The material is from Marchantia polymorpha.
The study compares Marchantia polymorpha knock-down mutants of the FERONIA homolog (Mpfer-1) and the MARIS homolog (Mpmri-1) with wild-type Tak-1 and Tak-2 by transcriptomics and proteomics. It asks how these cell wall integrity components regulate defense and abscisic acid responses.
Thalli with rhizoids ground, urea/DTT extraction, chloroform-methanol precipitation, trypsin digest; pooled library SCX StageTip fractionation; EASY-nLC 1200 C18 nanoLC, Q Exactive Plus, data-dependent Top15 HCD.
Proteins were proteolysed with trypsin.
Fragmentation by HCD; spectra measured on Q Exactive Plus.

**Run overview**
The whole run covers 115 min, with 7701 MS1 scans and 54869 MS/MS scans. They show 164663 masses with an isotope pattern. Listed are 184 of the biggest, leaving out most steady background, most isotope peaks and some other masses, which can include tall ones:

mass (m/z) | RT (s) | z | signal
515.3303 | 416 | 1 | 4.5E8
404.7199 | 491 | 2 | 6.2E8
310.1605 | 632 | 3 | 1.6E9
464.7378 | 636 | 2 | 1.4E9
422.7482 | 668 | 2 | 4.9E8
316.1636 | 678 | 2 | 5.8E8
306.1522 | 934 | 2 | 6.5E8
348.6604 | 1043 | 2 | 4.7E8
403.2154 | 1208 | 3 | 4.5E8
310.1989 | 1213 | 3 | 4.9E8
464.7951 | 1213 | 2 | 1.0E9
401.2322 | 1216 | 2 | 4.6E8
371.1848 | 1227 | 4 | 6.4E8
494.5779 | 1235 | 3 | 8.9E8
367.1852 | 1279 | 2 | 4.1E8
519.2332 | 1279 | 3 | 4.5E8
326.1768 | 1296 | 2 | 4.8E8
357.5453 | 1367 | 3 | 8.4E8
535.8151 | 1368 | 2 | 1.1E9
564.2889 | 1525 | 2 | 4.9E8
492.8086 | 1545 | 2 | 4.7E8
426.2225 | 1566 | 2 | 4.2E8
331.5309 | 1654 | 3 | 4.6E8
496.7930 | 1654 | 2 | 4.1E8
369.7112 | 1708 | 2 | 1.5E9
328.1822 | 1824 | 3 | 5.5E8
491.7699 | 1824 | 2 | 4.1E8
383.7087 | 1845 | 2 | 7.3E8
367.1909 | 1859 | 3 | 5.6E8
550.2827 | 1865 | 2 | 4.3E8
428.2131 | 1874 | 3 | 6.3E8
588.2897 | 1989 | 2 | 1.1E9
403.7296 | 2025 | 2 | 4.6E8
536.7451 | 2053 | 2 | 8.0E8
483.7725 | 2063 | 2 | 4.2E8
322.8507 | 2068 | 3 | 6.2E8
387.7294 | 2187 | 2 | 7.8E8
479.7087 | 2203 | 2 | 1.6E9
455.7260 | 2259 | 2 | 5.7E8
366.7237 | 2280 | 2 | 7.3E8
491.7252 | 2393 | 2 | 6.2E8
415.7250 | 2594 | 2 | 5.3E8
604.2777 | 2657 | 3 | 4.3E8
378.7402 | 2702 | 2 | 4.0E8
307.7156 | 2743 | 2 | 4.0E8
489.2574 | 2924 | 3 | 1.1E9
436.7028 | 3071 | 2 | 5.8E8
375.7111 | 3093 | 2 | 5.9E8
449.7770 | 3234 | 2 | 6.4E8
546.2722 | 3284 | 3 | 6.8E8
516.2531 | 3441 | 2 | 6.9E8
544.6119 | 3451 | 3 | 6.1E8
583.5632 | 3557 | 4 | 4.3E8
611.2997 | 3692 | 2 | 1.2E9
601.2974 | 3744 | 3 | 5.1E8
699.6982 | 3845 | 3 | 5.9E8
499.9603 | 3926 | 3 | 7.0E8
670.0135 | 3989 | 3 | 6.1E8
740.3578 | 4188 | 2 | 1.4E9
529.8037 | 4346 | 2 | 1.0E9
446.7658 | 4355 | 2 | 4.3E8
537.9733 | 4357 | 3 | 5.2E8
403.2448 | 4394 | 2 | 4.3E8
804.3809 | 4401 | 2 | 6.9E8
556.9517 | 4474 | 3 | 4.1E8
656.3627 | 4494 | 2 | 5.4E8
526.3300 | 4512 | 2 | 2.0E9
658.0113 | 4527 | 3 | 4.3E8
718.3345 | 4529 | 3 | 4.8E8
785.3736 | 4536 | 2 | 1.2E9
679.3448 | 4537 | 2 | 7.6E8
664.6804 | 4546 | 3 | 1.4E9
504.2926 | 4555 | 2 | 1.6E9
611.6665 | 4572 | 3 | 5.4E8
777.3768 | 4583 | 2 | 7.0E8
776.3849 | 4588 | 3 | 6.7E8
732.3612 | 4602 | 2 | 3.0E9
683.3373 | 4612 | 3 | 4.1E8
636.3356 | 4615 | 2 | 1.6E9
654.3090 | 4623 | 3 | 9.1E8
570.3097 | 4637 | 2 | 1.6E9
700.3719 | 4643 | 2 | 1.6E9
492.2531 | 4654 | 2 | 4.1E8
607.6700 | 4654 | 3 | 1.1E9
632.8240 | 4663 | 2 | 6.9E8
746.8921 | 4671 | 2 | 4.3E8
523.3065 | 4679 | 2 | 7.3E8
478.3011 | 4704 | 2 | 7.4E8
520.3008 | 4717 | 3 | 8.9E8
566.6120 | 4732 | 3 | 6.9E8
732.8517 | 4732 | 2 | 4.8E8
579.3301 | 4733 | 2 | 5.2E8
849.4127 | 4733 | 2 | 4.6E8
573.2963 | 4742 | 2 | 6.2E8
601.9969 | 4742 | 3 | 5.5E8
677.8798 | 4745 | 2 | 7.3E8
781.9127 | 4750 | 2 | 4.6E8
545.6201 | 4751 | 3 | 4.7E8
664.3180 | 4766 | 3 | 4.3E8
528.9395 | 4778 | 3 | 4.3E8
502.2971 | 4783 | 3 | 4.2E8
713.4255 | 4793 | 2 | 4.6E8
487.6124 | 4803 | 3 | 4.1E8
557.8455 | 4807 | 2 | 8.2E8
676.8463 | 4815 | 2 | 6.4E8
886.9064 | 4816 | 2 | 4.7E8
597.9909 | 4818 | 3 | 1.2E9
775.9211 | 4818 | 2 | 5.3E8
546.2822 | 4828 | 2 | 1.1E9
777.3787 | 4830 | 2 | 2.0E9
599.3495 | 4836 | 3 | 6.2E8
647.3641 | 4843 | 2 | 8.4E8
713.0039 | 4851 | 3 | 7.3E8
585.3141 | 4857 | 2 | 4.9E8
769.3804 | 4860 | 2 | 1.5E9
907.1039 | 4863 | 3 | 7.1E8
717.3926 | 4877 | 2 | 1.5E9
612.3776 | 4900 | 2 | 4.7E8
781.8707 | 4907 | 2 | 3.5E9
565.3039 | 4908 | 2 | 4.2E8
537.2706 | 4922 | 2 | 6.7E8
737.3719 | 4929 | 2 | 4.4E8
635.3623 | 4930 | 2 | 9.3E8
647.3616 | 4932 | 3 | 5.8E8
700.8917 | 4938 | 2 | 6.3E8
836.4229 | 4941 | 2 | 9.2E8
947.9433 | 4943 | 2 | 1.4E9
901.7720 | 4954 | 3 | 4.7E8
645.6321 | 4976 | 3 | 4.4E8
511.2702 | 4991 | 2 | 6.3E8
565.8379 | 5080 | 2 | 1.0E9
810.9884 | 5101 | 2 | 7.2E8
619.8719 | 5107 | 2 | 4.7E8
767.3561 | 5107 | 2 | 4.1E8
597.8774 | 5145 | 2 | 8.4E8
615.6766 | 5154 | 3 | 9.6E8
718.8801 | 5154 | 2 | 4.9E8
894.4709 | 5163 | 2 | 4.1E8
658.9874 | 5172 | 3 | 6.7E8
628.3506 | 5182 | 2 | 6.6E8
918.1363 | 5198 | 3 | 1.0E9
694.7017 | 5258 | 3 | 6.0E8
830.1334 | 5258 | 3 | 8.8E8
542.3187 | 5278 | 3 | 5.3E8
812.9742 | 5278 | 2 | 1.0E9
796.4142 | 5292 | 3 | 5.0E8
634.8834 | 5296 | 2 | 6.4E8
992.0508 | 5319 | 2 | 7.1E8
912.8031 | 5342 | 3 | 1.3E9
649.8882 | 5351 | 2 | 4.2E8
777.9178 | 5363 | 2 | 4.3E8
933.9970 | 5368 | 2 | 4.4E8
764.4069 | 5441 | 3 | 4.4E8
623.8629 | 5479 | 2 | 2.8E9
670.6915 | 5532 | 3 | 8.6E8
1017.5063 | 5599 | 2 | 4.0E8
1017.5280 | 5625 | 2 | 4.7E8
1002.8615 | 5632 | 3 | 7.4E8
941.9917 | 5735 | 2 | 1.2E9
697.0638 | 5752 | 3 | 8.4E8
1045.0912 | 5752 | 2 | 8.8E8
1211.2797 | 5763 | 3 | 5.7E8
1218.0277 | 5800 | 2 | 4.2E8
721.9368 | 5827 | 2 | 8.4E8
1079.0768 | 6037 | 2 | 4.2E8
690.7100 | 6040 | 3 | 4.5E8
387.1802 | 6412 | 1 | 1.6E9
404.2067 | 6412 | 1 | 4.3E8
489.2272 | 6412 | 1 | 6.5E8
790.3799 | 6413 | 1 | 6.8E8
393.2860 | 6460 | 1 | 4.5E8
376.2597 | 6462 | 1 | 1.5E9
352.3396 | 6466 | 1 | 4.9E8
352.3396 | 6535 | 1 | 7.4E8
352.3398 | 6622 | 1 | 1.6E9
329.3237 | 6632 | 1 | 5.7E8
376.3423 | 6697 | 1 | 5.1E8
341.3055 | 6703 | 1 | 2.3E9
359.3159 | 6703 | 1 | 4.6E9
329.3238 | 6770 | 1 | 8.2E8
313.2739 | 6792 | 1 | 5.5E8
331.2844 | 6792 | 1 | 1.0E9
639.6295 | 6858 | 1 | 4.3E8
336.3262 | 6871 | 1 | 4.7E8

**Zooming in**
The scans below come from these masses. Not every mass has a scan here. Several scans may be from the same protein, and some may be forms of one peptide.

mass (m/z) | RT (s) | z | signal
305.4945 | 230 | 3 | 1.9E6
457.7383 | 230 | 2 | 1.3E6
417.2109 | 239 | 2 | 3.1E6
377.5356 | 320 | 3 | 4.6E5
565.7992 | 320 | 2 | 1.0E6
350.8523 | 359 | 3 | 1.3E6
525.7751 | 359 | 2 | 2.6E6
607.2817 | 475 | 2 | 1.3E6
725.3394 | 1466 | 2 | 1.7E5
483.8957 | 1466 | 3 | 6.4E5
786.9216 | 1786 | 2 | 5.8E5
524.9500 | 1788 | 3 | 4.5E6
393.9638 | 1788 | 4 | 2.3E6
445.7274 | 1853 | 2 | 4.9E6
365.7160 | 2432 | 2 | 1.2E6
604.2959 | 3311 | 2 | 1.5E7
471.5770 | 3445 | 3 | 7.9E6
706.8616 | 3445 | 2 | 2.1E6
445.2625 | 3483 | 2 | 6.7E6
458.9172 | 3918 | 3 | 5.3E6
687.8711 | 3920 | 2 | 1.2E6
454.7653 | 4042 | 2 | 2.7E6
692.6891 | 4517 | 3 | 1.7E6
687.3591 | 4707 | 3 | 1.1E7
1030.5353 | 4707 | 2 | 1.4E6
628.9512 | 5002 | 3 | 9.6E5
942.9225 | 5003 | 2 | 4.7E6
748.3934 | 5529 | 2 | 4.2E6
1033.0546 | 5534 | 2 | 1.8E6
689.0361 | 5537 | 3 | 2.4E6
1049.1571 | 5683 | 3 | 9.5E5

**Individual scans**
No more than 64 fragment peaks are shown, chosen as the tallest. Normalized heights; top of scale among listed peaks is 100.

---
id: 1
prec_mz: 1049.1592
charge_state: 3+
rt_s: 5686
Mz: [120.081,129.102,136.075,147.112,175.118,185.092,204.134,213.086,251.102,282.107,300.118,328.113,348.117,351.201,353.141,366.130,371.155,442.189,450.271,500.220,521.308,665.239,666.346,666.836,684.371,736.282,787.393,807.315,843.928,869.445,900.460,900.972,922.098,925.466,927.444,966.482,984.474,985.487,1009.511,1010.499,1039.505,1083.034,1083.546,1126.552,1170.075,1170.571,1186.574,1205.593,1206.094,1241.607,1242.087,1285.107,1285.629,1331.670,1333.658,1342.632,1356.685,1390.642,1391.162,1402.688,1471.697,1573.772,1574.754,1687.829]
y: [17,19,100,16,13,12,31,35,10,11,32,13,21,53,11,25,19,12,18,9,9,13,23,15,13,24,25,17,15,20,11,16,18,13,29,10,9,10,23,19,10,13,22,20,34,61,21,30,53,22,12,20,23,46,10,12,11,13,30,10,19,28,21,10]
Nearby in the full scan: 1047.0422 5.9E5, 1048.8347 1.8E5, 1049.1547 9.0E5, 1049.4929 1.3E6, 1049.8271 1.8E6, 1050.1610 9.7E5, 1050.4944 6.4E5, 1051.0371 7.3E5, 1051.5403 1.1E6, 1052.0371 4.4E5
Putative IDs: {"YSDPDSAASSFSMLLGNAPHLDGQYAVFGK": 0.99}
Source protein: PPIase cyclophilin-type domain-containing protein (Mp_5g15470, A0AAF6BIN9)
Peak identities: immonium Y at 136.075 | y22++ iso1 at 1170.571 | y23++ iso1 at 1206.094 | y3+ at 351.201 | y12+ at 1331.670 | internal DP at 213.086 | y22++ at 1170.075 | internal SDP at 300.118 | y2+ at 204.134 | y23++ at 1205.593 | y27+++ at 927.444 | y15+ at 1573.772 | y15++ at 787.393 | b3+ at 366.130 | b7+ at 736.282 | y19++ at 1009.511 | y12++ at 666.346 | b3-H2O+ at 348.117 | y21++ at 1126.552 | y8+ at 869.445 | internal PDSA at 371.155 | y1-H2O+ at 129.102 | y4+ at 450.271 | b8+ at 807.315 | immonium F at 120.081 | y1+ at 147.112 | y16++ at 843.928 | internal DPD at 328.113 | b6+ at 665.239 | y6+ at 684.371 | y20++ at 1083.034 | internal DP-CO at 185.092 | internal PDSAA at 442.189 | y17++ at 900.460 | internal SDP-H2O at 282.107 | y13+ at 1402.688 | b2+ at 251.102 | y5+ at 521.308 | y9+ at 984.474

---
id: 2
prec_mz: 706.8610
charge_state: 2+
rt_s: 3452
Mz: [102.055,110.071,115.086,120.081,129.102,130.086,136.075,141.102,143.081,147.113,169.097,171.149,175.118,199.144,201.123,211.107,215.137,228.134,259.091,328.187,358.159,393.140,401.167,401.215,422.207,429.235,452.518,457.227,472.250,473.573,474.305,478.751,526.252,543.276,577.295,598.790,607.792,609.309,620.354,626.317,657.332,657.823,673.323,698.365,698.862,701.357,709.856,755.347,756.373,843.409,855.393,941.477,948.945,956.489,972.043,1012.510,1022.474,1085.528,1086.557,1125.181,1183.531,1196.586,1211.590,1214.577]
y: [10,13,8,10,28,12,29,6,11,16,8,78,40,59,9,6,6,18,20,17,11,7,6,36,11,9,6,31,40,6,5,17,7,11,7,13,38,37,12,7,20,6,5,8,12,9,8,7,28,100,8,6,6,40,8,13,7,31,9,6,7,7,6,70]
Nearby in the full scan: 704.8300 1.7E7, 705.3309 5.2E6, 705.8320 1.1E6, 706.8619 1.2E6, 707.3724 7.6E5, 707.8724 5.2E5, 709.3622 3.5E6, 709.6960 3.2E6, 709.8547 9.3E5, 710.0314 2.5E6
Putative IDs: {"VVEEISFHAPER": 0.99}
Source protein: AAA+ ATPase domain-containing protein (AXG93_131s1430, A0A176W1E8)
Peak identities: y7+ at 843.409 | a2+ at 171.149 | y10+ at 1214.577 | b2+ at 199.144 | y4+ at 472.250 | y8+ at 956.489 | y1+ at 175.118 | y10++ at 607.792 | y5+ at 609.309 | y3+ at 401.215 | y9+ at 1085.528 | b4+ at 457.227 | y6+ at 756.373 | internal EE at 259.091 | b6+ at 657.332 | b3+ at 328.187 | y8++ at 478.751 | immonium H at 110.071 | b9+ at 1012.510 | y10-H2O++ at 598.790 | y7++ at 422.207 | internal VEE at 358.159 | y9++ at 543.276 | immonium F at 120.081 | immonium E at 102.055 | a4+ at 429.235 | internal IS at 201.123 | internal AP at 169.097 | b8+ at 941.477 | internal AP-CO at 141.102

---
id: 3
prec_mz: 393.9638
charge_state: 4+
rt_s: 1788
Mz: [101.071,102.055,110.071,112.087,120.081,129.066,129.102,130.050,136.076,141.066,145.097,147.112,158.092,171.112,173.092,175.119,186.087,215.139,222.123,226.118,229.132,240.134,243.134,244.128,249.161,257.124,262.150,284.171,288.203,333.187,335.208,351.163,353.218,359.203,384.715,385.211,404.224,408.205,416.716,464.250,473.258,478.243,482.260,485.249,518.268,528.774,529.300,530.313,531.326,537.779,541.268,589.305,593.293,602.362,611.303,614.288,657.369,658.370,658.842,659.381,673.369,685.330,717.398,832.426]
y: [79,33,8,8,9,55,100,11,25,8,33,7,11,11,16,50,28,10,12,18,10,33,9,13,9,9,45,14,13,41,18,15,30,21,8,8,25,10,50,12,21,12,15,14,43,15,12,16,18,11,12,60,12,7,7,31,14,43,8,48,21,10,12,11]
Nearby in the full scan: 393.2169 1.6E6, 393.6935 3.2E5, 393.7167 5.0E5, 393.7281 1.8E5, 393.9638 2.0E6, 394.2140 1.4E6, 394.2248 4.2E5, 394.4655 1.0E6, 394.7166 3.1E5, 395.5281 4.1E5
Putative IDs: {"QKLEELDKANAASR": 0.99}
Source protein: t-SNARE coiled-coil homology domain-containing protein (Mp_6g00050, A0AAF6BLX3)
Peak identities: a1+ at 101.071 | y6+ at 589.305 | y1+ at 175.119 | y8++ at 416.716 | y2+ at 262.150 | y5+ at 518.268 | y3+ at 333.187 | b2-NH3+ at 240.134 | immonium E at 102.055 | b3-NH3+ at 353.218 | internal AN at 186.087 | y4+ at 404.224 | y7++ at 359.203 | y9++ at 473.258 | y10-H2O++ at 528.774 | y13+++ at 482.260 | internal DK at 244.128 | y7+ at 717.398 | y9-H2O++ at 464.250 | y11-H2O++ at 593.293 | y10++ at 537.779 | y8+ at 832.426 | y1-NH3+ at 158.092 | y8-NH3++ at 408.205 | internal LE-CO at 215.139 | internal ANA at 257.124 | internal LE at 243.134 | y12++ at 658.842 | immonium R-NH3 at 112.087 | b5-NH3+ at 611.303

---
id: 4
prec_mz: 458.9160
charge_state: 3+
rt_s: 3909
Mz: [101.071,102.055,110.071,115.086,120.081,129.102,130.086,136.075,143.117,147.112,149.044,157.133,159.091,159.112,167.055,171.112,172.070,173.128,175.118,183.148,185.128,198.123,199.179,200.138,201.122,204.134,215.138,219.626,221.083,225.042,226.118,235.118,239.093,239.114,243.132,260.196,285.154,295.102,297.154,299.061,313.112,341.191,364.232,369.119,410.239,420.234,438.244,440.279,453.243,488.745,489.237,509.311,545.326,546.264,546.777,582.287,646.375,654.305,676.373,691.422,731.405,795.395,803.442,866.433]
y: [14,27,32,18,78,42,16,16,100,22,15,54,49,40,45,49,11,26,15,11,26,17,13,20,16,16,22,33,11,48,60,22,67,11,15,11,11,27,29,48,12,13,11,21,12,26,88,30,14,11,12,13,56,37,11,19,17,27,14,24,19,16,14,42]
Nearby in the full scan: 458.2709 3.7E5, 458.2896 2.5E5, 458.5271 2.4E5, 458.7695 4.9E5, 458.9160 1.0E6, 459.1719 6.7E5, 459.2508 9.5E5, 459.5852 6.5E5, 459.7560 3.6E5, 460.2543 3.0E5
Putative IDs: {"GLLPQALEDPHGK": 0.99}
Source protein: Importin N-terminal domain-containing protein (MARPO_0176s0015, A0A2R6W2F2)
Peak identities: a2+ at 143.117 | y4+ at 438.244 | b2+ at 171.112 | y8+ at 866.433 | y1-H2O+ at 129.102 | y4++ at 219.626 | immonium H at 110.071 | internal PQA at 297.154 | internal PQALED at 654.305 | immonium E at 102.055 | y4-H2O+ at 420.234 | y1+ at 147.112 | y2+ at 204.134 | y1-NH3+ at 130.086 | y7+ at 795.395 | parent-NH3+++ at 453.243 | immonium Q at 101.071 | y3+ at 341.191 | b5+ at 509.311 | internal LPQA at 410.239 | y9-NH3++ at 489.237 | y9-H2O++ at 488.745

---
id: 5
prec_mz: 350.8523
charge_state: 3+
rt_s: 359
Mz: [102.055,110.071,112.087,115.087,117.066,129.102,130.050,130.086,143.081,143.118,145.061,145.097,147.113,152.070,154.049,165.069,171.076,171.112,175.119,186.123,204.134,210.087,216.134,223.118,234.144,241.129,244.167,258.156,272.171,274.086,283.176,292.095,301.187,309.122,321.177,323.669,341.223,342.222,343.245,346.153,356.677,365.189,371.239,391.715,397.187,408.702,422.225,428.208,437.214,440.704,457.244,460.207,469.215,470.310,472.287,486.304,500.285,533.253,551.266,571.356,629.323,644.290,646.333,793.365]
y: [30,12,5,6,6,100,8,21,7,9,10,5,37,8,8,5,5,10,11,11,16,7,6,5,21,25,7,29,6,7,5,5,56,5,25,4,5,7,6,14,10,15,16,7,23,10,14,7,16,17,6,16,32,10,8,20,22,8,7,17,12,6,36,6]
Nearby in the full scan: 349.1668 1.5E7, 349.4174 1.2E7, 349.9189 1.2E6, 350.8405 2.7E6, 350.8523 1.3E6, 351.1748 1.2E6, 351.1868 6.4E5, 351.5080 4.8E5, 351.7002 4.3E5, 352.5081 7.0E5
Putative IDs: {"TRLEETSSK": 0.99}
Source protein: Uncharacterized protein (AXG93_517s1070, A0A176VI52)
Peak identities: y1-H2O+ at 129.102 | y1+ at 147.113 | immonium E at 102.055 | b2+ at 258.156 | y3+ at 321.177 | b2-NH3+ at 241.129 | b4+ at 500.285 | y1-NH3+ at 130.086 | y2+ at 234.144 | b3+ at 371.239 | y4+ at 422.225 | b5+ at 629.323 | b3++ at 186.123 | a4+ at 472.287 | y5-H2O+ at 533.253 | y5+ at 551.266 | a3+ at 343.245 | y2-H2O+ at 216.134 | immonium R-NH3 at 112.087
Likely also present: LGSM[Oxidation]C[Carbamidomethyl]GKPGK (3+, m/z 350.84): b2+ at 171.112 | y2+ at 204.134 | y3+ at 301.187 | y5+ at 486.304 | y6+ at 646.333 | y7+ at 793.365

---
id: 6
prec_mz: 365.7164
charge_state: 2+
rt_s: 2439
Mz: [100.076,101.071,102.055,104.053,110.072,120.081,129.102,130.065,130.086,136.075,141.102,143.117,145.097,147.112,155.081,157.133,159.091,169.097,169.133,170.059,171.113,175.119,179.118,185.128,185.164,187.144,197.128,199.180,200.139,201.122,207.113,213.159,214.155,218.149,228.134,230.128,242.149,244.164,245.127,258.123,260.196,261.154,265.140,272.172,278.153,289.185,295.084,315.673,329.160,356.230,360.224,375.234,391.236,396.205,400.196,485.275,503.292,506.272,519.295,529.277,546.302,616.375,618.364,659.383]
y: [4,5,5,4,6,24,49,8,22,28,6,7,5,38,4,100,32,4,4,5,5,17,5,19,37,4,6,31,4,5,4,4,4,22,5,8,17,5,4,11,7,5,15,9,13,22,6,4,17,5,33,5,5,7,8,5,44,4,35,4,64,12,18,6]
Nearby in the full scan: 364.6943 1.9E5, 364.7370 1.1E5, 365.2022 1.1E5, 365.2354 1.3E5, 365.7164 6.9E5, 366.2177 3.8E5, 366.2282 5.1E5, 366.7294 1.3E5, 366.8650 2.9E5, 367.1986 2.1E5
Putative IDs: {"ALWAAAK": 0.98}
Source protein: Importin N-terminal domain-containing protein (MARPO_0176s0015, A0A2R6W2F2)
Peak identities: a2+ at 157.133 | y5+ at 546.302 | y1-H2O+ at 129.102 | y1+ at 147.112 | y4+ at 360.224 | immonium W at 159.091 | y1-NH3+ at 130.086 | y3+ at 289.185 | y2+ at 218.149 | b2+ at 185.128 | internal WAA at 329.160 | y5-NH3++ at 265.140 | internal WA at 258.123 | internal WA-CO at 230.128 | internal WAAA at 400.196 | y6+ at 659.383 | y2-NH3+ at 201.122 | y5-NH3+ at 529.277 | y2-H2O+ at 200.139

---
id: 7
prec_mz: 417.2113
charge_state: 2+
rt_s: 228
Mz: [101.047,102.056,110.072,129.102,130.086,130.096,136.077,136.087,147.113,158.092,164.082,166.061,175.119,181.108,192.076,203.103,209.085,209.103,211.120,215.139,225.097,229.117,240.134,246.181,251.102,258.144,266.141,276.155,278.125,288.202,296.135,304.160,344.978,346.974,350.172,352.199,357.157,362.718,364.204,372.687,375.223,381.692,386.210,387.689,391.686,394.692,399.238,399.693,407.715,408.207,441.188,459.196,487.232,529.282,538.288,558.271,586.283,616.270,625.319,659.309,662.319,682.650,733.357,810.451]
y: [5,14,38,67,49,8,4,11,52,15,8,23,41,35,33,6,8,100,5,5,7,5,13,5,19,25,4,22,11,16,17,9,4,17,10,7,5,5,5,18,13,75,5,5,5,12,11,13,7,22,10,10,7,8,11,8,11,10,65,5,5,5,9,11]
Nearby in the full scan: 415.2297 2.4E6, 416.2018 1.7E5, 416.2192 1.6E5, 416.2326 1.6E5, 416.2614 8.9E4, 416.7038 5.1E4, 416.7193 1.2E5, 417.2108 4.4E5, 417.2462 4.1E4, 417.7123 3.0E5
Putative IDs: {"AHSYVEK": 0.99}
Source protein: t-SNARE coiled-coil homology domain-containing protein (Mp_6g00050, A0AAF6BLX3)
Peak identities: b2+ at 209.103 | y6++ at 381.692 | y1-H2O+ at 129.102 | y5+ at 625.319 | y1+ at 147.113 | y1-NH3+ at 130.086 | immonium H at 110.072 | a2+ at 181.108 | y2-H2O+ at 258.144 | parent-H2O++ at 408.207 | y2+ at 276.155 | internal SY at 251.102 | y6-H2O++ at 372.687 | b3+ at 296.135 | immonium E at 102.056 | y3+ at 375.223 | b3-H2O+ at 278.125 | y4+ at 538.288 | internal SYV at 350.172 | b4-H2O+ at 441.188 | b4+ at 459.196 | y5-H2O++ at 304.160 | b5+ at 558.271 | internal HSYV at 487.232 | internal HS at 225.097 | internal VE at 229.117 | immonium Y at 136.077

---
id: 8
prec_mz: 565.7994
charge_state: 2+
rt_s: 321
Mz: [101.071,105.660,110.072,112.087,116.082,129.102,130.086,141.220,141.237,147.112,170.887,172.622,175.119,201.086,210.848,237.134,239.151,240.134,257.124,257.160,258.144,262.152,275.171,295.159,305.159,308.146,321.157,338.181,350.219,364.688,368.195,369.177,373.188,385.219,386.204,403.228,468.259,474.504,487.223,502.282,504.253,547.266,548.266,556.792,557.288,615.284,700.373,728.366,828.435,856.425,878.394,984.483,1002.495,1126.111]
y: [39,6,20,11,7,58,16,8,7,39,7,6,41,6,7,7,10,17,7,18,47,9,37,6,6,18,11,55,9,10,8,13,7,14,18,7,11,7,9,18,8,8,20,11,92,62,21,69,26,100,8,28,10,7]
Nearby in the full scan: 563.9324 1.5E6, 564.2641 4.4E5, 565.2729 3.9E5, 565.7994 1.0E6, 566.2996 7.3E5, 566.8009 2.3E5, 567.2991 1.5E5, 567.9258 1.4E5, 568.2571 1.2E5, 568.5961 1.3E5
Putative IDs: {"RSENQLQQK": 0.99}
Source protein: BHLH domain-containing protein (AXG93_2535s1030, A0A176WSC2)
Peak identities: b7+ at 856.425 | parent-NH3++ at 557.288 | b6+ at 728.366 | b5+ at 615.284 | y1-H2O+ at 129.102 | y2-NH3+ at 258.144 | immonium Q at 101.071 | y1+ at 147.112 | y2+ at 275.171 | b8+ at 984.483 | a7+ at 828.435 | a6+ at 700.373 | y2-H2O+ at 257.160 | y3-NH3+ at 386.204 | b5++ at 308.146 | y1-NH3+ at 130.086 | y3-H2O+ at 385.219 | immonium R-NH3 at 112.087 | parent-H2O++ at 556.792 | b6++ at 364.688 | b4+ at 487.223 | y3+ at 403.228 | internal QQ at 257.124

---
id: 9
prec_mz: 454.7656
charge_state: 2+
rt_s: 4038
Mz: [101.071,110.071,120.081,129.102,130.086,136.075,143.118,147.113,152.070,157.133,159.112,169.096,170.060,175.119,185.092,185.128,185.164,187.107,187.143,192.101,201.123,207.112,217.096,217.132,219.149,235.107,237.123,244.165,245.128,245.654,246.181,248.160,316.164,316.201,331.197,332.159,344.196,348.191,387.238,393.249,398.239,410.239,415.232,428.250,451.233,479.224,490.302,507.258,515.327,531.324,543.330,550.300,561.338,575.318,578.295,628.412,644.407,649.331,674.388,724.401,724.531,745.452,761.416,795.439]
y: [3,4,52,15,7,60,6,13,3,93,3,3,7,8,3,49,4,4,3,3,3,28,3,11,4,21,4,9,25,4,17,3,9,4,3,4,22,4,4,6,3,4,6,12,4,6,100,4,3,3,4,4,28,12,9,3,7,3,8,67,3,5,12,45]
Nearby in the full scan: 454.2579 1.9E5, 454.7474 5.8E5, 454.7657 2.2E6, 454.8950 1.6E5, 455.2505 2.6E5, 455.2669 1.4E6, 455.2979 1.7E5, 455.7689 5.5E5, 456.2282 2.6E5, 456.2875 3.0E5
Putative IDs: {"LAYAPFVK": 0.99}
Source protein: AAA+ ATPase domain-containing protein (AXG93_131s1430, A0A176W1E8)
Peak identities: y4+ at 490.302 | a2+ at 157.133 | y6+ at 724.401 | immonium Y at 136.075 | immonium F at 120.081 | b2+ at 185.128 | y7+ at 795.439 | internal AY-CO at 207.112 | y5+ at 561.338 | internal PF at 245.128 | internal PFV at 344.196 | internal AY at 235.107 | y2+ at 246.181 | y1-H2O+ at 129.102 | y1+ at 147.113 | internal PF-CO at 217.132 | internal APF at 316.164 | y1-NH3+ at 130.086 | internal YAPF at 479.224 | y3+ at 393.249 | internal APFV at 415.232 | internal YAP at 332.159 | b3+ at 348.191 | y4++ at 245.654 | internal AP at 169.096

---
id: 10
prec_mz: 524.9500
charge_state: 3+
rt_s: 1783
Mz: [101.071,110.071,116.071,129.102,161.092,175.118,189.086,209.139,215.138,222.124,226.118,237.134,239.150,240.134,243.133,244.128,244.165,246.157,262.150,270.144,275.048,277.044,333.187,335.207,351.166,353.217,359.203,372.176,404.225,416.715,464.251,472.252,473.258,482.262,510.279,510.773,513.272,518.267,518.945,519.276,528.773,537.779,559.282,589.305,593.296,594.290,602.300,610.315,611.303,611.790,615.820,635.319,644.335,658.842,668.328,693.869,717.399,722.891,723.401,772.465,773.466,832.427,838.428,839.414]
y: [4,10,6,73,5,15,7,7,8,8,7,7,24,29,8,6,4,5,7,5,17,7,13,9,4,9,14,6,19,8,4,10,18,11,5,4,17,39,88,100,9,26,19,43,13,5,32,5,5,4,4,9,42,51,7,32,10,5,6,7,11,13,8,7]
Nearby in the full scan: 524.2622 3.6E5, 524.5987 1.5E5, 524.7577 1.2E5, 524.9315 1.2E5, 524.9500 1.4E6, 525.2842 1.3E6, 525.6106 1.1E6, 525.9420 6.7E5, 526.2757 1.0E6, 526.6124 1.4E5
The same neutral mass as scan 3, at another charge and at about the same time. The peaks in common include that scan's y6+, y7+, y7++, y8+, y8++, y9++, y10++ and y12++.
Putative IDs: {"QKLEELDKANAASR": 0.99}
Source protein: t-SNARE coiled-coil homology domain-containing protein (Mp_6g00050, A0AAF6BLX3)
Peak identities: parent-NH3+++ at 519.276 | parent-H2O+++ at 518.945 | y12++ at 658.842 | y6+ at 589.305 | y5+ at 518.267 | y11++ at 602.300 | b2-NH3+ at 240.134 | y10++ at 537.779 | b2-H2O+ at 239.150 | y4+ at 404.225 | y9++ at 473.258 | y1+ at 175.118 | y7++ at 359.203 | y3+ at 333.187 | y8+ at 832.427 | y11-H2O++ at 593.296 | b4-NH3+ at 482.262 | y7+ at 717.399 | b3-NH3+ at 353.217 | y10-H2O++ at 528.773 | y8++ at 416.715 | internal LE at 243.133 | internal LE-CO at 215.138 | b7-H2O+ at 838.428 | y2+ at 262.150 | b7-NH3+ at 839.414 | internal LEE at 372.176 | b6-H2O+ at 723.401 | internal DK at 244.128 | y13++ at 722.891 | b5-H2O+ at 610.315 | b5-NH3+ at 611.303 | y9-H2O++ at 464.251 | a1+ at 101.071

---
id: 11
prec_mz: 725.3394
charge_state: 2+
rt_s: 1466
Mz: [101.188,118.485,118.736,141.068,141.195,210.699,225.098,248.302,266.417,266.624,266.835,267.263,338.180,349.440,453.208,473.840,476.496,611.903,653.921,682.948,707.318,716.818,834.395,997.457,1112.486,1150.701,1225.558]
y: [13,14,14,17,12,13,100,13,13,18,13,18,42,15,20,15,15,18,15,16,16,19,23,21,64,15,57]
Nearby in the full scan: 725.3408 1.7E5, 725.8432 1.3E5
Putative IDs: {"SHLDYSAQTGNTR": 0.90}
Source protein: BHLH domain-containing protein (AXG93_2535s1030, A0A176WSC2)
Peak identities: b2+ at 225.098 | y10+ at 1112.486 | y11+ at 1225.558 | b3+ at 338.180 | y8+ at 834.395 | y9+ at 997.457 | b4+ at 453.208 | parent-NH3++ at 716.818

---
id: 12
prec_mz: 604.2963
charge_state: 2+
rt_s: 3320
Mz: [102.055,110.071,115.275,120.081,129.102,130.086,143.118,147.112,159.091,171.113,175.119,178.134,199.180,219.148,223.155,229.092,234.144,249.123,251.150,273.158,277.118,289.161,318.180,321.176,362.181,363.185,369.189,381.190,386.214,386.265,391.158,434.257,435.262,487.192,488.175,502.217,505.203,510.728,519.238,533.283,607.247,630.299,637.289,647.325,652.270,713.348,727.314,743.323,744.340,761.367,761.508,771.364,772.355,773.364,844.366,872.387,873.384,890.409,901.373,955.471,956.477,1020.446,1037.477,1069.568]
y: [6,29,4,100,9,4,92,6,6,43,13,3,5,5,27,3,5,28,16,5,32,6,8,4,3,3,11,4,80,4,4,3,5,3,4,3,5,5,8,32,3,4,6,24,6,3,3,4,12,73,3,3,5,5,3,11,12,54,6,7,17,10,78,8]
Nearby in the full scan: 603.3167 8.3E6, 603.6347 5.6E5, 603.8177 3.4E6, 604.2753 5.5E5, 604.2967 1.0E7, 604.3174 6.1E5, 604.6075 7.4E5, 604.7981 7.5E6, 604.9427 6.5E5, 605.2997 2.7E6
Putative IDs: {"AVFENNFPNR": 0.99}
Source protein: Chitin-binding type-1 domain-containing protein (AXG93_2841s1240, A0A176WR48)
Peak identities: immonium F at 120.081 | a2+ at 143.118 | y3+ at 386.214 | y8+ at 1037.477 | y6+ at 761.367 | y7+ at 890.409 | b2+ at 171.113 | y4+ at 533.283 | internal FE at 277.118 | internal FE-CO at 249.123 | y5+ at 647.325 | y1+ at 175.119 | y6-NH3+ at 744.340 | y7-NH3+ at 873.384 | y3-NH3+ at 369.189 | y8-NH3+ at 1020.446 | b3+ at 318.180 | y8++ at 519.238 | immonium E at 102.055 | y2+ at 289.161 | internal FENN at 505.203 | y8-NH3++ at 510.728 | y5-NH3+ at 630.299 | internal FEN at 391.158 | y6++ at 381.190 | internal NN at 229.092

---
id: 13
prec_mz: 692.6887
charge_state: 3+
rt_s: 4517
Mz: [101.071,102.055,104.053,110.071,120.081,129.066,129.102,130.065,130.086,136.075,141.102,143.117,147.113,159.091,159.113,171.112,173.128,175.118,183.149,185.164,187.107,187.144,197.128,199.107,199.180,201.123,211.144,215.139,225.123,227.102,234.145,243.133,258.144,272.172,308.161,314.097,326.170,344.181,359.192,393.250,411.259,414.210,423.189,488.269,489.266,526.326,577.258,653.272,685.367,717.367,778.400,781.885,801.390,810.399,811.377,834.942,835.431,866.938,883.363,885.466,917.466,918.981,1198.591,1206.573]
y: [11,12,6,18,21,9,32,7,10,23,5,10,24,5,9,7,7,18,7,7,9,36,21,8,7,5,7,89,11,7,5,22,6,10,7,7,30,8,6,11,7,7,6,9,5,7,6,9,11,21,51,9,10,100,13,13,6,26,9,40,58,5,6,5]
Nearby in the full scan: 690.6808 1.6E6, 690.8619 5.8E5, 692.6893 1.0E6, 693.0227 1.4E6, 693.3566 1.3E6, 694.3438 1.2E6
Putative IDs: {"EITIGEARPLLTETEM[Oxidation]EK": 0.99}
Source protein: AAA+ ATPase domain-containing protein (AXG93_131s1430, A0A176W1E8)
Peak identities: y14++ at 810.399 | a2+ at 215.139 | y16++ at 917.466 | y14-CH4SO++ at 778.400 | y16-CH4SO++ at 885.466 | y1-H2O+ at 129.102 | b3-H2O+ at 326.170 | y15++ at 866.938 | y1+ at 147.113 | b2+ at 243.133 | y12++ at 717.367 | y15-CH4SO++ at 834.942 | a1+ at 102.055 | b2-H2O+ at 225.123 | y12-CH4SO++ at 685.367 | y1-NH3+ at 130.086 | internal IG-CO at 143.117 | y14-H2O++ at 801.390 | y5+ at 653.272 | y7+ at 883.363 | y13++ at 781.885 | b3+ at 344.181 | internal PL-CO at 183.149 | internal IG at 171.112 | internal PL at 211.144 | internal GEAR at 414.210 | y3+ at 423.189 | immonium M at 104.053 | y2-H2O+ at 258.144 | y3-CH4SO+ at 359.192 | y10+ at 1206.573

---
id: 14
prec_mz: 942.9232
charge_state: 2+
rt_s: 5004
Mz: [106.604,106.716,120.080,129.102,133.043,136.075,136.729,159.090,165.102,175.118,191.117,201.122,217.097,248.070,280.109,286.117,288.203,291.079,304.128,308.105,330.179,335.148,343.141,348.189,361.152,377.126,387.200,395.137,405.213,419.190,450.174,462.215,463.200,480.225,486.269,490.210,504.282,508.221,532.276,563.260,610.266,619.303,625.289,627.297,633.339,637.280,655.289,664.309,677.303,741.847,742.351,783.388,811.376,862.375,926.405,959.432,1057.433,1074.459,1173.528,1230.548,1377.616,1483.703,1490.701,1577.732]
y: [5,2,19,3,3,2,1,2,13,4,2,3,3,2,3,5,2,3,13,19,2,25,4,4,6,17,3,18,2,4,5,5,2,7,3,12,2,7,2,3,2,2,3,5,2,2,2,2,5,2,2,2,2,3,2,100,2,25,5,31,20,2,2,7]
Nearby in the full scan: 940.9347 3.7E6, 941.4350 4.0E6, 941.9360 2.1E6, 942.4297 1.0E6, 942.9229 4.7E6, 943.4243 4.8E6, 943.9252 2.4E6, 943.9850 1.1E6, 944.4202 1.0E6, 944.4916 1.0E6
Putative IDs: {"FC[Carbamidomethyl]SLFGVDPGQNLDC[Carbamidomethyl]R": 0.99}
Source protein: Chitin-binding type-1 domain-containing protein (AXG93_2841s1240, A0A176WR48)
Peak identities: y8+ at 959.432 | y11+ at 1230.548 | y9+ at 1074.459 | y2+ at 335.148 | y12+ at 1377.616 | b2+ at 308.105 | immonium F at 120.080 | b3+ at 395.137 | b3-H2O+ at 377.126 | b4-H2O+ at 490.210 | y14+ at 1577.732 | y8++ at 480.225 | b4+ at 508.221 | internal C[Carbamidomethyl]SL at 361.152 | a5+ at 627.297 | y5+ at 677.303 | y10+ at 1173.528 | y3+ at 450.174 | y1+ at 175.118 | internal C[Carbamidomethyl]SL-H2O at 343.141 | internal FGVD at 419.190 | internal SLF at 348.189 | y4+ at 563.260 | a2+ at 280.109 | internal SL at 201.122 | y7+ at 862.375 | internal PGQNLD at 625.289 | immonium C(cam) at 133.043 | y13+ at 1490.701 | b8+ at 926.405 | a7+ at 783.388 | internal SLF-H2O at 330.179 | b5+ at 655.289 | y9-NH3+ at 1057.433 | internal SLFG at 405.213 | b5-H2O+ at 637.280 | b7+ at 811.376 | internal C[Carbamidomethyl]S at 248.070

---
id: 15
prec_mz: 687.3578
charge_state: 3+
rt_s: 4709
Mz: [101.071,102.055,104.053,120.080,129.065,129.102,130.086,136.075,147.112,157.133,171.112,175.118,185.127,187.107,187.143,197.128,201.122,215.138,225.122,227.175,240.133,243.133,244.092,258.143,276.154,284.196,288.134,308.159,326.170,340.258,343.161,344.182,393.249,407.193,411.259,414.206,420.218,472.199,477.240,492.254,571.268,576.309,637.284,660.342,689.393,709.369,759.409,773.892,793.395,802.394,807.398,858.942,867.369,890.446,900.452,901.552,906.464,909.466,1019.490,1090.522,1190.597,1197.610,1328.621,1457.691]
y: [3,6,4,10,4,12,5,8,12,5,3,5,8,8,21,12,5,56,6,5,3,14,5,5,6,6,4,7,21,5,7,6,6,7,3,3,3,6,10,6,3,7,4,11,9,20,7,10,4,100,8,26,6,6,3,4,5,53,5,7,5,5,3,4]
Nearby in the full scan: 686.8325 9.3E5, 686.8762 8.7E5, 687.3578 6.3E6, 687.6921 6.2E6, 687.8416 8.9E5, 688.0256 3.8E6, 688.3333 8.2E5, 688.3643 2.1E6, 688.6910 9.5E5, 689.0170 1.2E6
Relative to scan 13, this peptide measures about 15.99 Da lighter. The peaks in common include that scan's b2+, b3+ and y1+. Shifted by that mass, divided by the ion's charge: that scan's y3+ to 407.193, y5+ to 637.284, y7+ to 867.369, y10+ to 1190.597, y12++ to 709.369.
Putative IDs: {"EITIGEARPLLTETEMEK": 0.99}
Source protein: AAA+ ATPase domain-containing protein (AXG93_131s1430, A0A176W1E8)
Peak identities: y14++ at 802.394 | a2+ at 215.138 | y16++ at 909.466 | y15++ at 858.942 | b3-H2O+ at 326.170 | y12++ at 709.369 | b2+ at 243.133 | y1-H2O+ at 129.102 | y1+ at 147.112 | y13++ at 773.892 | y3+ at 407.193 | a1+ at 102.055 | b3+ at 344.182 | y7+ at 867.369 | y2+ at 276.154 | b2-H2O+ at 225.122 | y10+ at 1190.597 | y2-H2O+ at 258.143 | internal LL at 227.175 | y1-NH3+ at 130.086 | y5+ at 637.284 | y14-H2O++ at 793.395 | immonium M at 104.053 | internal IG at 171.112 | internal GEAR at 414.206 | y16-H2O++ at 900.452

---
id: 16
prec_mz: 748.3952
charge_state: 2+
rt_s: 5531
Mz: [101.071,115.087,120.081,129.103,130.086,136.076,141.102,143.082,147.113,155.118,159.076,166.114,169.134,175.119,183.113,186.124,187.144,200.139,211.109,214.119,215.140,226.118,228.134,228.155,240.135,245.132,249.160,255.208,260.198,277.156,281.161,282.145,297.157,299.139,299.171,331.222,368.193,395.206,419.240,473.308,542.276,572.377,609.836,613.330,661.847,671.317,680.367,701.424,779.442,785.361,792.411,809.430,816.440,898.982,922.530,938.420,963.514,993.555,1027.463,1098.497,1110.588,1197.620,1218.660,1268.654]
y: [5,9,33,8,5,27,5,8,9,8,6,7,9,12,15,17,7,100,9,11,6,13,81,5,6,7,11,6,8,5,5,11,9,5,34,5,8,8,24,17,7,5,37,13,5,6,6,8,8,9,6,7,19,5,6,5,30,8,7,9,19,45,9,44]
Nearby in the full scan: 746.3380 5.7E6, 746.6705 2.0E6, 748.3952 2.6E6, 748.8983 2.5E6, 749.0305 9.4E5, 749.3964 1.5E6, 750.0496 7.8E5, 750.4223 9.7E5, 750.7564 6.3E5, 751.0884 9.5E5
Putative IDs: {"NLASFFDEVNVIK": 0.99}
Source protein: t-SNARE coiled-coil homology domain-containing protein (Mp_6g00050, A0AAF6BLX3)
Peak identities: a2+ at 200.139 | b2+ at 228.134 | y10+ at 1197.620 | y11+ at 1268.654 | b3+ at 299.171 | immonium F at 120.081 | y8+ at 963.514 | y7+ at 816.440 | y9+ at 1110.588 | internal VN-CO at 186.124 | y4+ at 473.308 | b3-NH3+ at 282.145 | internal VN at 214.119 | b2-NH3+ at 211.109 | y1+ at 147.113 | y2+ at 260.198 | b4-H2O+ at 368.193 | y1-H2O+ at 129.103 | y6+ at 701.424 | internal AS at 159.076 | y5+ at 572.377 | y1-NH3+ at 130.086 | b3-H2O+ at 281.161

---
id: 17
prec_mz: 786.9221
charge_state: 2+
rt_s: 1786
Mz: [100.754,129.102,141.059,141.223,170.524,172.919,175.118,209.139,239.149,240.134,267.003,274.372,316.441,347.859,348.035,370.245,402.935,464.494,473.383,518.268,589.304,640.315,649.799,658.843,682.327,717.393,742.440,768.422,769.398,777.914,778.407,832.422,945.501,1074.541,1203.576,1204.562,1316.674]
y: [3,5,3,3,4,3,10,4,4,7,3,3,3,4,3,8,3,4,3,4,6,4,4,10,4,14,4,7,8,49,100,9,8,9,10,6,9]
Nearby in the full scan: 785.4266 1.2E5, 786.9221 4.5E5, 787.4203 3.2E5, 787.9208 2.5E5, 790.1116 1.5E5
Same neutral mass as scan 10, at another charge and at about the same time. Recurring here: scan 10's y1+, y5+, y6+, y7+, y8+ and y12++.
Putative IDs: {"QKLEELDKANAASR": 0.99}
Source protein: t-SNARE coiled-coil homology domain-containing protein (Mp_6g00050, A0AAF6BLX3)
Peak identities: parent-NH3++ at 778.407 | parent-H2O++ at 777.914 | y7+ at 717.393 | y11+ at 1203.576 | y12++ at 658.843 | y1+ at 175.118 | y8+ at 832.422 | y10+ at 1074.541 | y12+ at 1316.674 | y9+ at 945.501 | b3+ at 370.245 | b2-NH3+ at 240.134 | y6+ at 589.304 | b2-H2O+ at 239.149 | y5+ at 518.268

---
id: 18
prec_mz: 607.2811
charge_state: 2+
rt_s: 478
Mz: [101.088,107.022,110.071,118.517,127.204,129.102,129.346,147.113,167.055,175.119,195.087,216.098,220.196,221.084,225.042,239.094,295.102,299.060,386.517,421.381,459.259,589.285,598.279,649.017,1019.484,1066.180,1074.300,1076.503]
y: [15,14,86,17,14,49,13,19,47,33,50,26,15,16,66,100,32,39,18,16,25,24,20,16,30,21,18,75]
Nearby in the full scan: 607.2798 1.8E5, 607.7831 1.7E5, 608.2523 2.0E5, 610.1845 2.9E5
Putative IDs: {"HGADASSEGVQR": 0.90}
Source protein: AAA+ ATPase domain-containing protein (AXG93_131s1430, A0A176W1E8)
Peak identities: immonium H at 110.071 | y11+ at 1076.503 | b2+ at 195.087 | y1+ at 175.119 | y10+ at 1019.484 | y4+ at 459.259 | parent-H2O++ at 598.279

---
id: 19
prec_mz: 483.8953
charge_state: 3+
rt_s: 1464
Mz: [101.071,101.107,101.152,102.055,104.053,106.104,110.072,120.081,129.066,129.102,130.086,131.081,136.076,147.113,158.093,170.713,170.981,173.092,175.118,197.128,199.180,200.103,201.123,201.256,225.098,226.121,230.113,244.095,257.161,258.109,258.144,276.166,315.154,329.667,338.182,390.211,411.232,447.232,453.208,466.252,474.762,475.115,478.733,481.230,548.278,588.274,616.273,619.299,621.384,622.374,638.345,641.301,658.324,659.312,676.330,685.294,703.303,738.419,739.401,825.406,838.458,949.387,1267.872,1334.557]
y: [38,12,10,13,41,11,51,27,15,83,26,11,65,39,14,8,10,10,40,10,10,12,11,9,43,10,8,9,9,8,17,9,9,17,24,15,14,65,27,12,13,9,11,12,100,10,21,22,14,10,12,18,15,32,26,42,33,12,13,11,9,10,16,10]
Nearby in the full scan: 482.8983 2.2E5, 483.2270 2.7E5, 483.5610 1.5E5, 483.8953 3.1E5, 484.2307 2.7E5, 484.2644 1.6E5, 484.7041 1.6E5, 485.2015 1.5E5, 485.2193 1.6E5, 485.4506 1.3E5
The same neutral mass as scan 11, in a different charge state and at about the same time. Shared peaks include that scan's b2+, b3+ and b4+.
Putative IDs: {"SHLDYSAQTGNTR": 0.99}
Source protein: BHLH domain-containing protein (AXG93_2535s1030, A0A176WSC2)
Peak identities: y5+ at 548.278 | immonium Y at 136.076 | y4+ at 447.232 | immonium H at 110.072 | b2+ at 225.098 | b6-H2O+ at 685.294 | y1+ at 175.118 | immonium Q at 101.071 | b6+ at 703.303 | y6-NH3+ at 659.312 | b4+ at 453.208 | y6+ at 676.330 | b3+ at 338.182 | b5+ at 616.273 | y6-H2O++ at 329.667 | y6-H2O+ at 658.324 | y3+ at 390.211 | y1-NH3+ at 158.093 | internal AQ at 200.103 | a5+ at 588.274 | y2+ at 276.166 | internal QT at 230.113

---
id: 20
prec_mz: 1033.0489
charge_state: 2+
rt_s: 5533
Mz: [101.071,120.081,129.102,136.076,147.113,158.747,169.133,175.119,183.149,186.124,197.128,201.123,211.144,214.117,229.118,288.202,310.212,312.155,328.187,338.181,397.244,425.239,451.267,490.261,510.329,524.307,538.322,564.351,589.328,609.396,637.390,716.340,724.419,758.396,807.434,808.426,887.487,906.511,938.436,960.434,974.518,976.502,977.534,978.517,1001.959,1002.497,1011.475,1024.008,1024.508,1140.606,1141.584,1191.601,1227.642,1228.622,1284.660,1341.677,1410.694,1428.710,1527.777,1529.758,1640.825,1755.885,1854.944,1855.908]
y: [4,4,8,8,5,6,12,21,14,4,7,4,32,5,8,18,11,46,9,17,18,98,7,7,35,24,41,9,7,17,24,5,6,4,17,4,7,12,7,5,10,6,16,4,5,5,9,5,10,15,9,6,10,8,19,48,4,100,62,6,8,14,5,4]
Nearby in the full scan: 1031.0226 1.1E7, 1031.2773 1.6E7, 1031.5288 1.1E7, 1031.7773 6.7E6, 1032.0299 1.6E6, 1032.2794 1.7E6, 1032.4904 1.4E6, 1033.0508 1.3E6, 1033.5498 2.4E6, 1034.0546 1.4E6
Putative IDs: {"LPVDIVSGGSYAVNELIYR": 0.99}
Source protein: AAA+ ATPase domain-containing protein (AXG93_131s1430, A0A176W1E8)
Peak identities: y13+ at 1428.710 | b4+ at 425.239 | y14+ at 1527.777 | y12+ at 1341.677 | internal PVD at 312.155 | b5+ at 538.322 | a5+ at 510.329 | b2+ at 211.144 | internal PVDIV at 524.307 | b6+ at 637.390 | y1+ at 175.119 | y11+ at 1284.660 | a4+ at 397.244 | y2+ at 338.181 | y6+ at 807.434 | a6+ at 609.396 | y8+ at 977.534 | y9+ at 1140.606 | a2+ at 183.149 | y16+ at 1755.885 | internal PV-CO at 169.133 | b3+ at 310.212 | y10+ at 1227.642 | y4+ at 564.351 | b12-H2O+ at 1141.584 | internal VDI at 328.187 | immonium Y at 136.076 | internal DI at 229.118 | y3+ at 451.267 | internal PV at 197.128 | y18++ at 976.502 | b7+ at 724.419 | y17+ at 1854.944 | internal VN at 214.117 | internal DI-CO at 201.123 | y13-H2O+ at 1410.694 | internal VN-CO at 186.124

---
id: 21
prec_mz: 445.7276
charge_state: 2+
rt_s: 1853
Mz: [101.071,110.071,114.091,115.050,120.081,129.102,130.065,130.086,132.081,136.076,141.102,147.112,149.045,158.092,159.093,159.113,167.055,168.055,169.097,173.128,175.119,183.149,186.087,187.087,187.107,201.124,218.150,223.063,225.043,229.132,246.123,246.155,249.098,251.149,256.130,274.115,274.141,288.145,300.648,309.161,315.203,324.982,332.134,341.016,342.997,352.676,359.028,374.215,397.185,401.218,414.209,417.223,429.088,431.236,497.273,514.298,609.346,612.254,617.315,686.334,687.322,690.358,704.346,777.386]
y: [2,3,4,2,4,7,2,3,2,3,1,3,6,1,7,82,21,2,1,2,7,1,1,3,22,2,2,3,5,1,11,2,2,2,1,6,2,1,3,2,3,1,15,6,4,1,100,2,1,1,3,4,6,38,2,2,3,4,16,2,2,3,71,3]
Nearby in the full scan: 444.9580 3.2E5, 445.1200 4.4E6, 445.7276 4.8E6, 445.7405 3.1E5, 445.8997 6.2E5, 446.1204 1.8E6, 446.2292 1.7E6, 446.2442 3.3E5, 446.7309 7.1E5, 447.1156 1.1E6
Putative IDs: {"SVSWGQAR": 0.99}
Source protein: phosphoribosylanthranilate isomerase (AXG93_1793s1320, A0A176WG49)
Peak identities: a2+ at 159.113 | y6+ at 704.346 | y4+ at 431.236 | b2+ at 187.107 | y5+ at 617.315 | immonium W at 159.093 | y1+ at 175.119 | y4-NH3+ at 414.209 | y5-NH3++ at 300.648 | y5++ at 309.161 | y6-NH3+ at 687.322 | b3+ at 274.141 | y6-H2O+ at 686.334 | y3+ at 374.215 | immonium Q at 101.071 | y2+ at 246.155 | y2-NH3+ at 229.132 | y6++ at 352.676 | y1-NH3+ at 158.092 | b3-H2O+ at 256.130 | internal GQ at 186.087 | b2-H2O+ at 169.097

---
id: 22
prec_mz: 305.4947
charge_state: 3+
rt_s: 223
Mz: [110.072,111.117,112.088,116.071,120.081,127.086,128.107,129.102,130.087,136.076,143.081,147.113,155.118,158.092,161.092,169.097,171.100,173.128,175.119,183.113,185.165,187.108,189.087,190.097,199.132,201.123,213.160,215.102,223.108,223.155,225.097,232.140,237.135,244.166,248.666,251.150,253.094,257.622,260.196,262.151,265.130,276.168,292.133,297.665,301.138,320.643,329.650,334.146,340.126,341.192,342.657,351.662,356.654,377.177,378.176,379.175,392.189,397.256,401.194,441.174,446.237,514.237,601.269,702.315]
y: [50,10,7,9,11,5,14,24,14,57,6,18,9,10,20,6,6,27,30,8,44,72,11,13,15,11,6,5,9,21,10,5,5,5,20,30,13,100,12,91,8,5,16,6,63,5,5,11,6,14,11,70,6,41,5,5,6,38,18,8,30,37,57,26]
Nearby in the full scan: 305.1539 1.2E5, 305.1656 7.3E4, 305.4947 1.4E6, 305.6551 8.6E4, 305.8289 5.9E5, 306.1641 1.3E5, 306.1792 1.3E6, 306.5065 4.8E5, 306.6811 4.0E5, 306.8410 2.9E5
Putative IDs: {"IVTSHDSR": 0.99}
Source protein: AAA+ ATPase domain-containing protein (AXG93_131s1430, A0A176W1E8)
Peak identities: y4++ at 257.622 | y2+ at 262.151 | y6++ at 351.662 | y5++ at 301.138 | y5+ at 601.269 | immonium H at 110.072 | a2+ at 185.165 | y3+ at 377.177 | y4+ at 514.237 | y1+ at 175.119 | internal VT-CO at 173.128 | y6+ at 702.315 | internal TS-CO at 161.092 | y7++ at 401.194 | y5-H2O++ at 292.133 | internal HD at 253.094 | internal TS at 189.087 | internal VT at 201.123 | y6-H2O++ at 342.657 | y1-NH3+ at 158.092 | internal SH at 225.097 | internal TSHD at 441.174 | internal VT-H2O at 183.113 | immonium R-NH3 at 112.088 | b2+ at 213.160 | y7-H2O++ at 392.189 | internal SHD at 340.126

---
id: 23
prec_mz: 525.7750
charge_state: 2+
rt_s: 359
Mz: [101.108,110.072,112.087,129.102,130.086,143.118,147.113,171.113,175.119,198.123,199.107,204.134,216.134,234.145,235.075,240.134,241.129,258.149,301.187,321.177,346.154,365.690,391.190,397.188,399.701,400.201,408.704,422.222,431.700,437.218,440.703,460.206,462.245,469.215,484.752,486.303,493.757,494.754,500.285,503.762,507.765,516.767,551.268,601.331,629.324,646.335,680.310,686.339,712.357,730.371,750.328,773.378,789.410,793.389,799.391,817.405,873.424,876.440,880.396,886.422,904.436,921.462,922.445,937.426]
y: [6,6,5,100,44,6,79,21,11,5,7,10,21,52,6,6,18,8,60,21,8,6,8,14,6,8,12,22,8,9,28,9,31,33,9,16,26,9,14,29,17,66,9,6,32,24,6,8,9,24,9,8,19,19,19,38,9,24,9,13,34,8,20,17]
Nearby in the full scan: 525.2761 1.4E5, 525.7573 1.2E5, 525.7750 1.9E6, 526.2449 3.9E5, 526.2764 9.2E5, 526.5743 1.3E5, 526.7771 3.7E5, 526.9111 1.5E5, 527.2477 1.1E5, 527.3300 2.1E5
Same neutral mass as scan 5, at another charge and at about the same time. Shared peaks include scan 5's b4+, b5+, y1+, y2+, y3+, y4+ and y5+.
Putative IDs: {"TRLEETSSK": 0.99}
Source protein: Uncharacterized protein (AXG93_517s1070, A0A176VI52)
Peak identities: y1-H2O+ at 129.102 | y1+ at 147.113 | parent-H2O++ at 516.767 | y2+ at 234.145 | y1-NH3+ at 130.086 | b7+ at 817.405 | b8+ at 904.436 | b5+ at 629.324 | b6+ at 730.371 | a8+ at 876.440 | y4+ at 422.222 | y3+ at 321.177 | y2-H2O+ at 216.134 | b7-H2O+ at 799.391 | y7+ at 793.389 | a7+ at 789.410 | b2-NH3+ at 241.129 | b4+ at 500.285 | b8-H2O+ at 886.422 | y5+ at 551.268 | b6-H2O+ at 712.357 | b7-H2O++ at 400.201 | y6+ at 680.310 | b6++ at 365.690 | a5+ at 601.331 | immonium K at 101.108 | immonium R-NH3 at 112.087

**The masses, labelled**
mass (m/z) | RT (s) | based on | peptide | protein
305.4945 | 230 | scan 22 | IVTSHDSR | AAA+ ATPase domain-containing protein (A0A176W1E8)
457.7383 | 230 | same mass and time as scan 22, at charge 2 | IVTSHDSR | AAA+ ATPase domain-containing protein (A0A176W1E8)
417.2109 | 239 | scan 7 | AHSYVEK | t-SNARE coiled-coil homology domain-containing protein (A0AAF6BLX3)
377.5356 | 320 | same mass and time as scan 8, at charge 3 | RSENQLQQK | BHLH domain-containing protein (A0A176WSC2)
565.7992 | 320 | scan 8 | RSENQLQQK | BHLH domain-containing protein (A0A176WSC2)
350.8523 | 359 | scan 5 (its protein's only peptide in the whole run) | TRLEETSSK | Uncharacterized protein (A0A176VI52) (rests on one peptide)
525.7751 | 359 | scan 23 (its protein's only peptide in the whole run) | TRLEETSSK | Uncharacterized protein (A0A176VI52) (rests on one peptide)
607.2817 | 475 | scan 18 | HGADASSEGVQR | AAA+ ATPase domain-containing protein (A0A176W1E8)
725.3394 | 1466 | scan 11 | SHLDYSAQTGNTR | BHLH domain-containing protein (A0A176WSC2)
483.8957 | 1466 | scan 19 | SHLDYSAQTGNTR | BHLH domain-containing protein (A0A176WSC2)
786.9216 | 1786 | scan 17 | QKLEELDKANAASR | t-SNARE coiled-coil homology domain-containing protein (A0AAF6BLX3)
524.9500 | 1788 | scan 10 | QKLEELDKANAASR | t-SNARE coiled-coil homology domain-containing protein (A0AAF6BLX3)
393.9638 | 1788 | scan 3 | QKLEELDKANAASR | t-SNARE coiled-coil homology domain-containing protein (A0AAF6BLX3)
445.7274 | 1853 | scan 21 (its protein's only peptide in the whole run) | SVSWGQAR | phosphoribosylanthranilate isomerase (A0A176WG49) (rests on one peptide)
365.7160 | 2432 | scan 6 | ALWAAAK | Importin N-terminal domain-containing protein (A0A2R6W2F2)
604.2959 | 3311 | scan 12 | AVFENNFPNR | Chitin-binding type-1 domain-containing protein (A0A176WR48)
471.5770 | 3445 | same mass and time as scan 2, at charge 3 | VVEEISFHAPER | AAA+ ATPase domain-containing protein (A0A176W1E8)
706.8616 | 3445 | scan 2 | VVEEISFHAPER | AAA+ ATPase domain-containing protein (A0A176W1E8)
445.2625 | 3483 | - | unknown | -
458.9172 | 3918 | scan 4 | GLLPQALEDPHGK | Importin N-terminal domain-containing protein (A0A2R6W2F2)
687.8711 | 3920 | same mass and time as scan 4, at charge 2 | GLLPQALEDPHGK | Importin N-terminal domain-containing protein (A0A2R6W2F2)
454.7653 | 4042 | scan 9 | LAYAPFVK | AAA+ ATPase domain-containing protein (A0A176W1E8)
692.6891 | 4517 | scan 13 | EITIGEARPLLTETEM[Oxidation]EK | AAA+ ATPase domain-containing protein (A0A176W1E8)
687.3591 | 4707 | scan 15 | EITIGEARPLLTETEMEK | AAA+ ATPase domain-containing protein (A0A176W1E8)
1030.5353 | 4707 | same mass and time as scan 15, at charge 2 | EITIGEARPLLTETEMEK | AAA+ ATPase domain-containing protein (A0A176W1E8)
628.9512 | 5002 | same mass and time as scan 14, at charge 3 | FC[Carbamidomethyl]SLFGVDPGQNLDC[Carbamidomethyl]R | Chitin-binding type-1 domain-containing protein (A0A176WR48)
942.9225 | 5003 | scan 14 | FC[Carbamidomethyl]SLFGVDPGQNLDC[Carbamidomethyl]R | Chitin-binding type-1 domain-containing protein (A0A176WR48)
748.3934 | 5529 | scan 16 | NLASFFDEVNVIK | t-SNARE coiled-coil homology domain-containing protein (A0AAF6BLX3)
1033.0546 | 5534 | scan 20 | LPVDIVSGGSYAVNELIYR | AAA+ ATPase domain-containing protein (A0A176W1E8)
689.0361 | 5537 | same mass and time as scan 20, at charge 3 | LPVDIVSGGSYAVNELIYR | AAA+ ATPase domain-containing protein (A0A176W1E8)
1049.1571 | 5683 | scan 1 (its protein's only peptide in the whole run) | YSDPDSAASSFSMLLGNAPHLDGQYAVFGK | PPIase cyclophilin-type domain-containing protein (A0AAF6BIN9) (rests on one peptide)

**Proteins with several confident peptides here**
- Scans 2, 9, 13, 15, 18, 20 and 22: 6 peptides of AAA+ ATPase domain-containing protein (AXG93_131s1430, A0A176W1E8). These scans cover residues 154-161, 261-279, 293-310, 339-358 and 481-492 of its 522 residues.
- Scans 3, 7, 10, 16 and 17: 3 peptides of t-SNARE coiled-coil homology domain-containing protein (Mp_6g00050, A0AAF6BLX3). These scans cover residues 38-50, 102-115 and 257-263 of its 306 residues.
- Scans 4 and 6: 2 peptides of Importin N-terminal domain-containing protein (MARPO_0176s0015, A0A2R6W2F2). These scans cover residues 101-113 and 491-497 of its 1026 residues.
- Scans 8, 11 and 19: 2 peptides of BHLH domain-containing protein (AXG93_2535s1030, A0A176WSC2). These scans cover residues 121-129 and 291-303 of its 386 residues.
- Scans 12 and 14: 2 peptides of Chitin-binding type-1 domain-containing protein (AXG93_2841s1240, A0A176WR48). These scans cover residues 77-86 and 273-288 of its 294 residues.